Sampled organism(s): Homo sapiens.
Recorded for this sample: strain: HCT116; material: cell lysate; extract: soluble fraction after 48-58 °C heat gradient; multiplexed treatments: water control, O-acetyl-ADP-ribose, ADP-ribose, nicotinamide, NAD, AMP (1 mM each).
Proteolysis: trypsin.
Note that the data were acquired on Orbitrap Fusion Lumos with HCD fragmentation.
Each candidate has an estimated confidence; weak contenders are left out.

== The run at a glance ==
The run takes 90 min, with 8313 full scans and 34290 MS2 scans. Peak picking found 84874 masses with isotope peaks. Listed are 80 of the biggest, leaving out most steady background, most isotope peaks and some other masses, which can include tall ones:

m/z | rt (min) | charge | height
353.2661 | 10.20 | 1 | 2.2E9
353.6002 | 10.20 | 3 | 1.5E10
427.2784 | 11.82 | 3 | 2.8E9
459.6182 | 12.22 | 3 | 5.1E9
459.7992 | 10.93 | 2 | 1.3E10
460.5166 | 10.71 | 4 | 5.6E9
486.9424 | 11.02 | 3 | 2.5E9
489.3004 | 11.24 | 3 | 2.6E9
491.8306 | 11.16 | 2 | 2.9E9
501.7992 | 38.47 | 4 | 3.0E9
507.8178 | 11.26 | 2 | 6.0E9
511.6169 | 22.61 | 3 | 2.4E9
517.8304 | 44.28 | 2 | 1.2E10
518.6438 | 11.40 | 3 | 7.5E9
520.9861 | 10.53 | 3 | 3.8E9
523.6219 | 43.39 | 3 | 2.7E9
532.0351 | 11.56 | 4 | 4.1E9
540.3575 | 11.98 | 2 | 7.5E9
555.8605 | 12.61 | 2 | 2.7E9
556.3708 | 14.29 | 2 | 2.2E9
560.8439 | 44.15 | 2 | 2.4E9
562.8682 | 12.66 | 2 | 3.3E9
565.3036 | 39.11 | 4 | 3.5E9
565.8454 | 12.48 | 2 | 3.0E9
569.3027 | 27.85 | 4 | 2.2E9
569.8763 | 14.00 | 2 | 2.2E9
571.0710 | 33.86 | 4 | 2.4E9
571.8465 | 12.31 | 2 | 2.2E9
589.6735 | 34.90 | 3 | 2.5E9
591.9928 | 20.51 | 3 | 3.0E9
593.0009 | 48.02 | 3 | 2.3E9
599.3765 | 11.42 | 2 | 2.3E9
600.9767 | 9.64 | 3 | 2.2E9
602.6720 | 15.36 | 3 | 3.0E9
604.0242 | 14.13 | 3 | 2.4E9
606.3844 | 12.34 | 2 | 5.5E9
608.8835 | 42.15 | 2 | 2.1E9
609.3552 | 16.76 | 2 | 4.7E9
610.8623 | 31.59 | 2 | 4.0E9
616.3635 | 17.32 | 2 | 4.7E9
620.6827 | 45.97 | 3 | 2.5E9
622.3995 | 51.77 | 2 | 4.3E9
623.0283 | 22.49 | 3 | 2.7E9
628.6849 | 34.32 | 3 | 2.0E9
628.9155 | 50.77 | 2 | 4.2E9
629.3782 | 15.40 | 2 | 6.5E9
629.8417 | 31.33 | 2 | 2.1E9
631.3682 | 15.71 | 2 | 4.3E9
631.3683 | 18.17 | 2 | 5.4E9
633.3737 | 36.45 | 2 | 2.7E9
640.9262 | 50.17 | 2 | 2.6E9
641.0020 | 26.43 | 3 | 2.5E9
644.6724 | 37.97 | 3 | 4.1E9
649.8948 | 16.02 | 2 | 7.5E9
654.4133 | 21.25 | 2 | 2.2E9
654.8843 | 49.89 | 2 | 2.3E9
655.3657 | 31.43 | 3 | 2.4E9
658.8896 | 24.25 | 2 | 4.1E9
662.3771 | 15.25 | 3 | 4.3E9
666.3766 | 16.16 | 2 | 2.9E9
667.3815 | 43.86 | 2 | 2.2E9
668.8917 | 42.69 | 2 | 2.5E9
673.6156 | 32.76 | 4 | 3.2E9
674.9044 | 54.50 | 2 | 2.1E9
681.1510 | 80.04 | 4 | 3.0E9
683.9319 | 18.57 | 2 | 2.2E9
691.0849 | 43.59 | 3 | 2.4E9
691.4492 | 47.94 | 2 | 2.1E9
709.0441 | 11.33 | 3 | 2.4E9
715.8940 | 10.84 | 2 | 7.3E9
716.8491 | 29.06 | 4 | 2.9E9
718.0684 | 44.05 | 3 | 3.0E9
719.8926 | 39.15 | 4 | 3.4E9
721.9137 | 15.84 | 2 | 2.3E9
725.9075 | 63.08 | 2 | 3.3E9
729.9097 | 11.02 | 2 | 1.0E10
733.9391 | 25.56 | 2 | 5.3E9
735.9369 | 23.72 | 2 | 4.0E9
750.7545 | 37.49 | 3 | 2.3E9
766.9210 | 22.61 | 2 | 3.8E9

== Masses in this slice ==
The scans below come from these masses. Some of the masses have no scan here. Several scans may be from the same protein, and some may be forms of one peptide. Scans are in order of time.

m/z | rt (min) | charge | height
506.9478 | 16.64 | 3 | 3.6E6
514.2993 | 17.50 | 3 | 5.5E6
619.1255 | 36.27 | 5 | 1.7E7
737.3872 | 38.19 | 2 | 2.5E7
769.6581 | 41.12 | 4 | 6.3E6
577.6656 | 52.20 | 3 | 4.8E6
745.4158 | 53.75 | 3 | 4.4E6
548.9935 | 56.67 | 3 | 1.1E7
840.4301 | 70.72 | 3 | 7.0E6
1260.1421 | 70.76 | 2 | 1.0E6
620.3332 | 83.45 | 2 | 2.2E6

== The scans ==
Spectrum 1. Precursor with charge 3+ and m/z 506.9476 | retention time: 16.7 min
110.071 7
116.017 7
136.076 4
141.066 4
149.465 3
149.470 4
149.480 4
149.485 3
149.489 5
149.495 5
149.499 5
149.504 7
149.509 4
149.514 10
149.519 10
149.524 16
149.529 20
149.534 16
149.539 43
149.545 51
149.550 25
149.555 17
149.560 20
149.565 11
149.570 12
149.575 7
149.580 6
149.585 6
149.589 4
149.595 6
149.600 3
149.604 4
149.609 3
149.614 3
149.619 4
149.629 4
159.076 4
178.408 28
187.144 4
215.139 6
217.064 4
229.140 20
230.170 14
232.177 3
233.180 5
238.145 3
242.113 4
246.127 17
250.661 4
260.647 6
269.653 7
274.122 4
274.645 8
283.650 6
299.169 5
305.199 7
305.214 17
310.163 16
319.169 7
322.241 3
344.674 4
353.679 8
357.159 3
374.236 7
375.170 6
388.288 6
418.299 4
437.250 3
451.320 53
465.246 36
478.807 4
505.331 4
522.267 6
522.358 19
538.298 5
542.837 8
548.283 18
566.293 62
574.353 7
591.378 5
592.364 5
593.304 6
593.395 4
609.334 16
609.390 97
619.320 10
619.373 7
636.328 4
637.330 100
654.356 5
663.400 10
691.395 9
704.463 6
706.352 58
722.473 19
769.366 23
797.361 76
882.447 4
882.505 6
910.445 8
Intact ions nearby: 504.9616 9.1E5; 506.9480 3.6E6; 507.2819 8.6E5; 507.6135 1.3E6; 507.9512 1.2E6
Top hit: (tmtpro)-C(cam)TAC(cam)LTGK(tmtpro)
Estimated probability: 0.99
Protein: Amidophosphoribosyltransferase (PPAT, Q06203)
Labelled peaks:
- 451.320: y1
- 609.390: y3
- 305.199: y3++
- 722.473: y4
- 882.505: y5
- 465.246: b1
- 566.293: b2
- 637.330: b3
- 797.361: b4
- 910.445: b5
- 591.378: y3-H2O
- 592.364: y3-NH3
- 704.463: y4-H2O
- 548.283: b2-H2O
- 619.320: b3-H2O
- 437.250: a1
- 538.298: a2
- 609.334: a3
- 769.366: a4
- 882.447: a5
- 141.066: internal TG-H2O
- 159.076: internal TG
- 187.144: internal LT-CO
- 215.139: internal LT
- 246.127: internal C(cam)L-CO
- 274.122: internal C(cam)L
- 357.159: internal C(cam)LT-H2O
- 375.170: internal C(cam)LT
- 305.214: whole tag

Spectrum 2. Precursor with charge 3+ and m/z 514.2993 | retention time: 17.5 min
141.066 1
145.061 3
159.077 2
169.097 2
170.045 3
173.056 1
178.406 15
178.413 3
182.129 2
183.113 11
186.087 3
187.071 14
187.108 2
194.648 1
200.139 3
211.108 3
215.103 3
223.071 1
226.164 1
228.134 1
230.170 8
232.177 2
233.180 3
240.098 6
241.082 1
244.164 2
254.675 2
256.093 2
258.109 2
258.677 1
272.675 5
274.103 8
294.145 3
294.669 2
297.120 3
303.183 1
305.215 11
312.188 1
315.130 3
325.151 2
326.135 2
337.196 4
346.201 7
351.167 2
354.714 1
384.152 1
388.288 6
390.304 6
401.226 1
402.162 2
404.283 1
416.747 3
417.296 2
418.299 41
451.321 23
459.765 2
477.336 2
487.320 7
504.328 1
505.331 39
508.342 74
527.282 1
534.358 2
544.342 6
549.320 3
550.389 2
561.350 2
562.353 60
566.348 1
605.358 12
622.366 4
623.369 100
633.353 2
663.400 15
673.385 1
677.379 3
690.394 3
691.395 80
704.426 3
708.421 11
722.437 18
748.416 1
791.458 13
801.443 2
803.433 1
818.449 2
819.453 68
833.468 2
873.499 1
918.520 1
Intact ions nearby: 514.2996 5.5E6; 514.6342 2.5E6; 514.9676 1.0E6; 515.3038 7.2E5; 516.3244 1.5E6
Top hit: (tmtpro)-LSGEQVDGK(tmtpro)
Estimated probability: 0.99
Protein: Frizzled-6 (FZD6, O60353)
Labelled peaks:
- 451.321: y1
- 226.164: y1++
- 508.342: y2
- 254.675: y2++
- 623.369: y3
- 312.188: y3++
- 722.437: y4
- 418.299: b1
- 505.331: b2
- 562.353: b3
- 691.395: b4
- 819.453: b5
- 918.520: b6
- 605.358: y3-H2O
- 303.183: y3-H2O++
- 704.426: y4-H2O
- 833.468: y5-NH3
- 416.747: y5-H2O++
- 487.320: b2-H2O
- 544.342: b3-H2O
- 673.385: b4-H2O
- 801.443: b5-H2O
- 390.304: a1
- 477.336: a2
- 534.358: a3
- 663.400: a4
- 791.458: a5
- 145.061: internal SG
- 159.077: internal GE-CO
- 173.056: internal DG
- 187.071: internal GE
- 187.108: internal VD-CO
- 200.139: internal QV-CO
- 215.103: internal VD
- 228.134: internal QV
- 240.098: internal EQ-H2O
- 256.093: internal SGE-H2O
- 258.109: internal EQ
- 274.103: internal SGE
- 297.120: internal GEQ-H2O
- 315.130: internal GEQ
- 402.162: internal SGEQ
- 305.215: whole tag

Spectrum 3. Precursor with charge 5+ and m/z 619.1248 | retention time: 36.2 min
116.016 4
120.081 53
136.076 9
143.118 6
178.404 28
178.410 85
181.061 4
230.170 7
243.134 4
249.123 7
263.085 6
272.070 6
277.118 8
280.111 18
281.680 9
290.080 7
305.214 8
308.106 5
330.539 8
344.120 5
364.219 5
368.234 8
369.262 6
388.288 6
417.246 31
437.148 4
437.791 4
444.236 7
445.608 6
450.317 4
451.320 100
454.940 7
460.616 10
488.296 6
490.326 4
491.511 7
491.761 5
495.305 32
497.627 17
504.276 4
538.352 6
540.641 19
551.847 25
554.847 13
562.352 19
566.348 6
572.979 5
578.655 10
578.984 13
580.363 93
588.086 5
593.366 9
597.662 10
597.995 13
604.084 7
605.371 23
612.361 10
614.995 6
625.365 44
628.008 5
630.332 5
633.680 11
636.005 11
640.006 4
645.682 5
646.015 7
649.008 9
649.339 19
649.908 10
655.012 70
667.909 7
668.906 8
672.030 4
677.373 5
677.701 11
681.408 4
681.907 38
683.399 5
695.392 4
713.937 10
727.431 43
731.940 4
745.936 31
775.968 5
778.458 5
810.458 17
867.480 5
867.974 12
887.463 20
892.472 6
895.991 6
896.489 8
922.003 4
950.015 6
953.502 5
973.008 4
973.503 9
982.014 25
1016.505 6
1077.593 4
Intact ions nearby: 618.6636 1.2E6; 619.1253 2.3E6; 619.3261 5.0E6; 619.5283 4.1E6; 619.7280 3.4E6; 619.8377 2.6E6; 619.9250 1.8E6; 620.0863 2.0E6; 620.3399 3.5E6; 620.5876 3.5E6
Top hit: (tmtpro)-K(tmtpro)HDIM(ox)IQENGN(deam)GLEC(cam)FEK(tmtpro)
Estimated probability: 0.70
Could also be: (tmtpro)-K(tmtpro)HDIM(ox)IQEN(deam)GNGLEC(cam)FEK(tmtpro) (prob. 0.30)
The peaks do not settle the modification site.
Protein: Amidophosphoribosyltransferase (PPAT, Q06203)
Labelled peaks for the first candidate:
- 451.320: y1
- 580.363: y2
- 727.431: y3
- 364.219: y3++
- 887.463: y4
- 444.236: y4++
- 1016.505: y5
- 369.262: b1++
- 437.791: b2++
- 495.305: b3++
- 330.539: b3+++
- 551.847: b4++
- 368.234: b4+++
- 625.365: b5++
- 417.246: b5+++
- 681.907: b6++
- 454.940: b6+++
- 745.936: b7++
- 497.627: b7+++
- 810.458: b8++
- 540.641: b8+++
- 867.480: b9++
- 578.655: b9+++
- 895.991: b10++
- 597.662: b10+++
- 953.502: b11++
- 636.005: b11+++
- 982.014: b12++
- 655.012: b12+++
- 562.352: y2-H2O
- 281.680: y2-H2O++
- 973.008: b12-H2O++
- 973.503: b12-NH3++
- 243.134: internal LE
- 249.123: internal FE-CO
- 272.070: internal EC(cam)-H2O
- 277.118: internal FE
- 280.111: internal C(cam)F-CO
- 290.080: internal EC(cam)
- 308.106: internal C(cam)F
- 344.120: internal NGN(deam)G
- 437.148: internal EC(cam)F
- 120.081: imm(F)
- 305.214: whole tag
- 578.984: b9+++ isotope
- 597.995: b10+++ isotope
- 896.489: b10++ isotope

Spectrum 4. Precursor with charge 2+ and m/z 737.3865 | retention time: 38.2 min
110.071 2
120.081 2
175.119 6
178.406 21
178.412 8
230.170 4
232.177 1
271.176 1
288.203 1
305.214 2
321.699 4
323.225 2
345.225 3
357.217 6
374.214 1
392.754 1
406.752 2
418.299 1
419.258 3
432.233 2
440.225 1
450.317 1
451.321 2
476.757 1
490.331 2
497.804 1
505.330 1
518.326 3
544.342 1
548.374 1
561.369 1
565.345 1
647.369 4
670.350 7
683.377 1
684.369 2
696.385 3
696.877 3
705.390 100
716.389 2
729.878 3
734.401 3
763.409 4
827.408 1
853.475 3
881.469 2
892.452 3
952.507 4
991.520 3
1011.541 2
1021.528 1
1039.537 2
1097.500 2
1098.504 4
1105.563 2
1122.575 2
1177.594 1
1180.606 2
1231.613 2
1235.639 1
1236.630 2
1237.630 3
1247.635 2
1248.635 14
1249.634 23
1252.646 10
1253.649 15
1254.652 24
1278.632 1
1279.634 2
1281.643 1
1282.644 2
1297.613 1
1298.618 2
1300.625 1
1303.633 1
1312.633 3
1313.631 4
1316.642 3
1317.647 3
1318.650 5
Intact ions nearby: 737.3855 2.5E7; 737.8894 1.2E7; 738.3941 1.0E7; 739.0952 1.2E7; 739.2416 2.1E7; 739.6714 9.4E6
Top hit: (tmtpro)-NVESFASM(ox)LR
Estimated probability: 0.90
Protein: Small ribosomal subunit protein bS1m (MRPS28, Q9Y2Q9)
Labelled peaks:
- 175.119: y1
- 288.203: y2
- 827.408: y7
- 419.258: b1
- 518.326: b2
- 647.369: b3
- 734.401: b4
- 881.469: b5
- 952.507: b6
- 1039.537: b7
- 271.176: y2-NH3
- 763.409: y7-CH4SO
- 892.452: y8-CH4SO
- 991.520: y9-CH4SO
- 716.389: b4-H2O
- 1021.528: b7-H2O
- 1122.575: b8-CH4SO
- 1281.643: b9-H2O
- 490.331: a2
- 853.475: a5
- 1011.541: a7
- 705.390: precursor-CH4SO++
- 120.081: imm(F)
- 305.214: whole tag
- 1282.644: b9-H2O isotope

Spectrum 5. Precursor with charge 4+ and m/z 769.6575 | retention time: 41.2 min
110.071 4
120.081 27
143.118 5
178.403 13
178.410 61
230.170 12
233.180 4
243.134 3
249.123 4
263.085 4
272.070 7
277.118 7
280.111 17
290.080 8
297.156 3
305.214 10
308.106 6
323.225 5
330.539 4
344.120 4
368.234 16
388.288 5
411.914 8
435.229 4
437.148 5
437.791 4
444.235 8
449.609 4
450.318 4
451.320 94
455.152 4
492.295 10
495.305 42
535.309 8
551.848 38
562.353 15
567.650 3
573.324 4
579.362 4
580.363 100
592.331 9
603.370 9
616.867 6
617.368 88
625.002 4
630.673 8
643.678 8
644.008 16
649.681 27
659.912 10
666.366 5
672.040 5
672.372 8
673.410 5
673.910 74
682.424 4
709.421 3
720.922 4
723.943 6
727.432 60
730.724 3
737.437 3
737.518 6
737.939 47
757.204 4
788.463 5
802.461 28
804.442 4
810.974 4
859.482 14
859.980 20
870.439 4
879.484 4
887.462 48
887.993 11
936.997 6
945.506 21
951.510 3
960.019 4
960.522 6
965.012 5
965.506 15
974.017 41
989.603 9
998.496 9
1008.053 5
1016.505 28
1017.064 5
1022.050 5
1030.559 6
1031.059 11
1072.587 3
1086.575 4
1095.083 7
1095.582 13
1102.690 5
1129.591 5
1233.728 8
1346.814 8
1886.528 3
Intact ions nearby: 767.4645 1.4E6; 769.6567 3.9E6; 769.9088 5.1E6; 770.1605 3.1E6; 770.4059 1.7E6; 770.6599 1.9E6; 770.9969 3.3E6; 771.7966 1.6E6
Top hit: (tmtpro)-K(tmtpro)HDIMIQENGN(deam)GLEC(cam)FEK(tmtpro)
Estimated probability: 0.90
Could also be: (tmtpro)-K(tmtpro)HDIMIQEN(deam)GNGLEC(cam)FEK(tmtpro) (prob. 0.05)
The peaks do not settle the modification site.
Protein: Amidophosphoribosyltransferase (PPAT, Q06203)
Labelled peaks for the first candidate:
- 451.320: y1
- 580.363: y2
- 727.432: y3
- 887.462: y4
- 444.235: y4++
- 1016.505: y5
- 1129.591: y6
- 737.518: b1
- 437.791: b2++
- 989.603: b3
- 495.305: b3++
- 330.539: b3+++
- 1102.690: b4
- 551.848: b4++
- 368.234: b4+++
- 1233.728: b5
- 617.368: b5++
- 411.914: b5+++
- 1346.814: b6
- 673.910: b6++
- 449.609: b6+++
- 737.939: b7++
- 492.295: b7+++
- 802.461: b8++
- 535.309: b8+++
- 859.482: b9++
- 573.324: b9+++
- 887.993: b10++
- 592.331: b10+++
- 945.506: b11++
- 630.673: b11+++
- 974.017: b12++
- 649.681: b12+++
- 1030.559: b13++
- 1095.083: b14++
- 562.353: y2-H2O
- 709.421: y3-H2O
- 870.439: y4-NH3
- 435.229: y4-H2O++
- 998.496: y5-H2O
- 879.484: b10-NH3++
- 936.997: b11-NH3++
- 965.012: b12-H2O++
- 965.506: b12-NH3++
- 1022.050: b13-NH3++
- 1086.575: b14-NH3++
- 243.134: internal LE
- 249.123: internal FE-CO
- 272.070: internal EC(cam)-H2O
- 277.118: internal FE
- 280.111: internal C(cam)F-CO
- 290.080: internal EC(cam)
- 308.106: internal C(cam)F
- 344.120: internal NGN(deam)G
- 437.148: internal EC(cam)F
- 110.071: imm(H)
- 120.081: imm(F)
- 305.214: whole tag
- 859.980: b9++ isotope
- 1031.059: b13++ isotope
- 1095.582: b14++ isotope

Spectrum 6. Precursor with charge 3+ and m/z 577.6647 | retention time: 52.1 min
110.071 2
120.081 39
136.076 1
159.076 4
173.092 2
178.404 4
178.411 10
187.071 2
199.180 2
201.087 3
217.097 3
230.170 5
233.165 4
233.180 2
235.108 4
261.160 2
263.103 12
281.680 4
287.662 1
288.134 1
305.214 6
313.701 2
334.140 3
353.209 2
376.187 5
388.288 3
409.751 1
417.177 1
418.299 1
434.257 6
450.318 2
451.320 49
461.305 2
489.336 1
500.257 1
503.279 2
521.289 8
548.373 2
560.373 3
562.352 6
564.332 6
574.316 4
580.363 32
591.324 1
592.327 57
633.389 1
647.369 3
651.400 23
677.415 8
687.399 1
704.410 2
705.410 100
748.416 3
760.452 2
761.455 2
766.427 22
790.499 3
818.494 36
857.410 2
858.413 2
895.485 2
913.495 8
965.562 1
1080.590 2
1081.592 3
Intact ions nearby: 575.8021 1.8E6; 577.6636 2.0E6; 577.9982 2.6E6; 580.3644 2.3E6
Top hit: (tmtpro)-ESALLFDAEK(tmtpro)
Estimated probability: 0.99
Protein: Endoplasmic reticulum aminopeptidase 1 (ERAP1, Q9NZ08)
Labelled peaks:
- 451.320: y1
- 580.363: y2
- 651.400: y3
- 766.427: y4
- 913.495: y5
- 434.257: b1
- 521.289: b2
- 592.327: b3
- 705.410: b4
- 818.494: b5
- 965.562: b6
- 1080.590: b7
- 562.352: y2-H2O
- 281.680: y2-H2O++
- 633.389: y3-H2O
- 748.416: y4-H2O
- 895.485: y5-H2O
- 503.279: b2-H2O
- 574.316: b3-H2O
- 687.399: b4-H2O
- 564.332: a3
- 677.415: a4
- 790.499: a5
- 159.076: internal SA
- 173.092: internal AE-CO
- 187.071: internal DA
- 201.087: internal AE
- 233.165: internal LF-CO
- 235.108: internal FD-CO
- 261.160: internal LF
- 263.103: internal FD
- 334.140: internal FDA
- 376.187: internal LFD
- 120.081: imm(F)
- 305.214: whole tag
- 1081.592: b7 isotope
Another precursor seems to contribute: (tmtpro)-GVEGLIDIENPNR [z=3] - b2 461.305, y4 500.257, b4 647.369, b5 760.452, y7 857.410

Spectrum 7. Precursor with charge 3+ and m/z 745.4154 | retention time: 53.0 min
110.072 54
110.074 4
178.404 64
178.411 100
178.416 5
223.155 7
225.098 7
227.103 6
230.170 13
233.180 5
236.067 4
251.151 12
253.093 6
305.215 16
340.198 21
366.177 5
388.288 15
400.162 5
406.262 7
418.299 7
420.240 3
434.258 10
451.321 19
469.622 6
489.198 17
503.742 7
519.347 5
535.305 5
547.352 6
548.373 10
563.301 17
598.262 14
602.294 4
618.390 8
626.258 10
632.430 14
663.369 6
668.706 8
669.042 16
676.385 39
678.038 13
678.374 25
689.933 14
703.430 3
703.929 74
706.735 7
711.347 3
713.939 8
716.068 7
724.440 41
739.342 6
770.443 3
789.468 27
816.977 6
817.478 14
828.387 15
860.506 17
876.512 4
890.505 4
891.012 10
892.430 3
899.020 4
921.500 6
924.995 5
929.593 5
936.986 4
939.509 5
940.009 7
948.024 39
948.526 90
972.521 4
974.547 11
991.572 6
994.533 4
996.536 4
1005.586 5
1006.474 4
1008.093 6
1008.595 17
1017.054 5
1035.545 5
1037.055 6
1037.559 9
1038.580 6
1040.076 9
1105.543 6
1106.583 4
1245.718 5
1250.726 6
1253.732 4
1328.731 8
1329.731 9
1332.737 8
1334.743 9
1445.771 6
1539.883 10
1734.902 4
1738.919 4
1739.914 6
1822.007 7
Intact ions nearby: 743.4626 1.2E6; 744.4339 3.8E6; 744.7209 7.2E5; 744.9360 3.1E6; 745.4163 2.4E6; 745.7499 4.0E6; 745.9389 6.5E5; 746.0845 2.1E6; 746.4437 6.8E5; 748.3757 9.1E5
Top hit: (tmtpro)-EELIANK(tmtpro)PEFDHLA
Estimated probability: 0.99
Protein: Amidophosphoribosyltransferase (PPAT, Q06203)
Labelled peaks:
- 340.198: y3
- 602.294: y5
- 828.387: y7
- 1445.771: y10
- 434.258: b1
- 563.301: b2
- 676.385: b3
- 789.468: b4
- 860.506: b5
- 974.547: b6
- 703.929: b7++
- 816.977: b9++
- 890.505: b10++
- 948.024: b11++
- 939.509: b11-NH3++
- 406.262: a1
- 535.305: a2
- 366.177: internal DHL
- 400.162: internal FDH
- 489.198: internal PEFD
- 618.390: internal ANK(tmtpro)
- 626.258: internal PEFDH
- 739.342: internal PEFDHL
- 110.072: imm(H)
- 305.215: whole tag
- 940.009: b11-NH3++ isotope

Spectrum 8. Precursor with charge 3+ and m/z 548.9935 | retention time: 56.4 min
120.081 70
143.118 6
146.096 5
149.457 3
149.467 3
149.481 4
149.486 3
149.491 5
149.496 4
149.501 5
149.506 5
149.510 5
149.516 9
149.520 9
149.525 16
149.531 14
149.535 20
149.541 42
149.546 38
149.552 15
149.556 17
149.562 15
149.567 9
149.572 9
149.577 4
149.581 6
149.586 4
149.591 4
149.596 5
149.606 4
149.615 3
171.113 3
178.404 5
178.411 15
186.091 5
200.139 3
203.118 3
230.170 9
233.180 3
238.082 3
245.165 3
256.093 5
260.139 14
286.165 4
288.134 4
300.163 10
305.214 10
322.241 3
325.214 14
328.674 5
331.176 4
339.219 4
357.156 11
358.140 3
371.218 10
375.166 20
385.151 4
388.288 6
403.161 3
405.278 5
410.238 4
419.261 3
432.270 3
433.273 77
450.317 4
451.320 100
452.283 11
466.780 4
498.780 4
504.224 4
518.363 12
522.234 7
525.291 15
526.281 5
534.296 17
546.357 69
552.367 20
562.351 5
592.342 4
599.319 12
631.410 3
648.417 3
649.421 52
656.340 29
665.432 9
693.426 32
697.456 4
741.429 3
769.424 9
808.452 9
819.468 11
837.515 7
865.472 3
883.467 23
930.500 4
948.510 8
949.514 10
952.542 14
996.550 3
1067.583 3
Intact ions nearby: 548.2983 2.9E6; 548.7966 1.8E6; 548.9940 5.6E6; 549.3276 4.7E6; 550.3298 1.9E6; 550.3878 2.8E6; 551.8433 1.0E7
Top hit: (tmtpro)-FM(ox)GINIPTK(tmtpro)
Estimated probability: 0.99
Protein: Amidophosphoribosyltransferase (PPAT, Q06203)
Labelled peaks:
- 451.320: y1
- 552.367: y2
- 649.421: y3
- 325.214: y3++
- 452.283: b1
- 599.319: b2
- 656.340: b3
- 769.424: b4
- 883.467: b5
- 996.550: b6
- 631.410: y3-H2O
- 592.342: b3-CH4SO
- 819.468: b5-CH4SO
- 741.429: a4
- 120.081: imm(F)
- 305.214: whole tag

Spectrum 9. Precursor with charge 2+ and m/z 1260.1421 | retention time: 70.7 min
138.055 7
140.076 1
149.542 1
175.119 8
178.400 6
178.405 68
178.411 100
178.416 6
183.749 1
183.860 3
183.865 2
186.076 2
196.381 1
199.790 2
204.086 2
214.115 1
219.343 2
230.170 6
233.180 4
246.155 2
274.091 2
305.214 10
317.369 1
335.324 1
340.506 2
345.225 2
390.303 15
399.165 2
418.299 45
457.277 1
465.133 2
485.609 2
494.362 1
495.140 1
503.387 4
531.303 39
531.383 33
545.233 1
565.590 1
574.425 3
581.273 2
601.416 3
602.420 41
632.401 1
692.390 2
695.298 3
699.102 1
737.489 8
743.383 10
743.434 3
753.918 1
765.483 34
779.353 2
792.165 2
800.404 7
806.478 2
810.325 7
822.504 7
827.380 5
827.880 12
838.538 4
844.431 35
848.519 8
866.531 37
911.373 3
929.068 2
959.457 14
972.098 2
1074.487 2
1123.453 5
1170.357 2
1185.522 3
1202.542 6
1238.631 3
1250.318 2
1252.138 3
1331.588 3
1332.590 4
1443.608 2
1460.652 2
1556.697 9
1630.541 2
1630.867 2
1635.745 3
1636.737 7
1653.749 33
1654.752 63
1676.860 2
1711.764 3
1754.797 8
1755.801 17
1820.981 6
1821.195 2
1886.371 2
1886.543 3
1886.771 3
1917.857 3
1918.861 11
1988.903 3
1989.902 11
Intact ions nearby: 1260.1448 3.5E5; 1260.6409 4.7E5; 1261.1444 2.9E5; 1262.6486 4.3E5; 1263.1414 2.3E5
Top hit: (tmtpro)-LLAYTPPQEQDDTPDWVAR
Estimated probability: 0.99
Protein: Amidophosphoribosyltransferase (PPAT, Q06203)
Labelled peaks:
- 175.119: y1
- 246.155: y2
- 345.225: y3
- 531.303: y4
- 743.383: y6
- 844.431: y7
- 959.457: y8
- 1074.487: y9
- 1202.542: y10
- 1331.588: y11
- 1556.697: y13
- 1653.749: y14
- 827.380: y14++
- 1754.797: y15
- 1917.857: y16
- 1988.903: y17
- 418.299: b1
- 531.383: b2
- 602.420: b3
- 765.483: b4
- 866.531: b5
- 1185.522: y10-NH3
- 1635.745: y14-H2O
- 1636.737: y14-NH3
- 848.519: b5-H2O
- 390.303: a1
- 503.387: a2
- 574.425: a3
- 737.489: a4
- 838.538: a5
- 399.165: internal PDW
- 695.298: internal PPQEQD
- 305.214: whole tag
- 1332.590: y11 isotope
- 1654.752: y14 isotope

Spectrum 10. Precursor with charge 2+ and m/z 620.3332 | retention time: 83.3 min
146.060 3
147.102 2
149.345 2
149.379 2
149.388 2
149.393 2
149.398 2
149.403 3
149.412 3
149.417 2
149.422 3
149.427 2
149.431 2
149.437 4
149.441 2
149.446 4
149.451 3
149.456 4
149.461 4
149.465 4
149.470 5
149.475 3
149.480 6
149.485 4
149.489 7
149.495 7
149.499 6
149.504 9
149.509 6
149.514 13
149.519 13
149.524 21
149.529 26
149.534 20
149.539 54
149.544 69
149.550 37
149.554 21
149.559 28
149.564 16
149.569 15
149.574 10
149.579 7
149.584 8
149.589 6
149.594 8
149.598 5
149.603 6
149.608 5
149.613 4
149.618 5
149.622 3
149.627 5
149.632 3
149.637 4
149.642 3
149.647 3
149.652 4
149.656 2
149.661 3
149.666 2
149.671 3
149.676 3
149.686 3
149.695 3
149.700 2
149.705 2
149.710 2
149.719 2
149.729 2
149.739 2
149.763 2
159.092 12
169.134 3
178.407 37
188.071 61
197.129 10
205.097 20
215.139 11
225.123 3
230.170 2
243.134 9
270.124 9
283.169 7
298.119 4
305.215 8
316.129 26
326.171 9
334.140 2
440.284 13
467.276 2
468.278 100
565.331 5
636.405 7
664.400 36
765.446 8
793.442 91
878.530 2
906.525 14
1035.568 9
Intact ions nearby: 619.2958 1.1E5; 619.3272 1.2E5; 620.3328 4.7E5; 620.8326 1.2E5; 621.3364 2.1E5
Top hit: (tmtpro)-YPVELEW
Estimated probability: 0.98
Protein: Amidophosphoribosyltransferase (PPAT, Q06203)
Labelled peaks:
- 205.097: y1
- 334.140: y2
- 468.278: b1
- 565.331: b2
- 664.400: b3
- 793.442: b4
- 906.525: b5
- 1035.568: b6
- 316.129: y2-H2O
- 440.284: a1
- 636.405: a3
- 765.446: a4
- 878.530: a5
- 326.171: internal PVE
- 159.092: imm(W)
- 305.215: whole tag

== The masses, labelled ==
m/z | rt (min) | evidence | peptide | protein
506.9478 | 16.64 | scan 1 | (tmtpro)-C(cam)TAC(cam)LTGK(tmtpro) | PPAT
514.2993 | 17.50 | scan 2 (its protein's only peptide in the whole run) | (tmtpro)-LSGEQVDGK(tmtpro) | FZD6 (rests on one peptide)
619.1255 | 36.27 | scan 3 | (tmtpro)-K(tmtpro)HDIM(ox)IQENGN(deam)GLEC(cam)FEK(tmtpro) (site uncertain) | PPAT
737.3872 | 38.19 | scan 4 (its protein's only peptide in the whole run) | (tmtpro)-NVESFASM(ox)LR | MRPS28 (rests on one peptide)
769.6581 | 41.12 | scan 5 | (tmtpro)-K(tmtpro)HDIMIQENGN(deam)GLEC(cam)FEK(tmtpro) (site uncertain) | PPAT
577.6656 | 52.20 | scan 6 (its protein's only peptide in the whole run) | (tmtpro)-ESALLFDAEK(tmtpro) | ERAP1 (rests on one peptide)
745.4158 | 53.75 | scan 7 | (tmtpro)-EELIANK(tmtpro)PEFDHLA | PPAT
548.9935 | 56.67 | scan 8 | (tmtpro)-FM(ox)GINIPTK(tmtpro) | PPAT
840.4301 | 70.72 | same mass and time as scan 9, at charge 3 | (tmtpro)-LLAYTPPQEQDDTPDWVAR | PPAT
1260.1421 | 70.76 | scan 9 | (tmtpro)-LLAYTPPQEQDDTPDWVAR | PPAT
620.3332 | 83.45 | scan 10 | (tmtpro)-YPVELEW | PPAT

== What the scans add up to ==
- Scans 1, 3, 5, 7, 8, 9 and 10: 6 peptides of Amidophosphoribosyltransferase (PPAT, Q06203). These scans cover residues 154-172, 427-449, 482-499 and 503-517 of its 517 residues.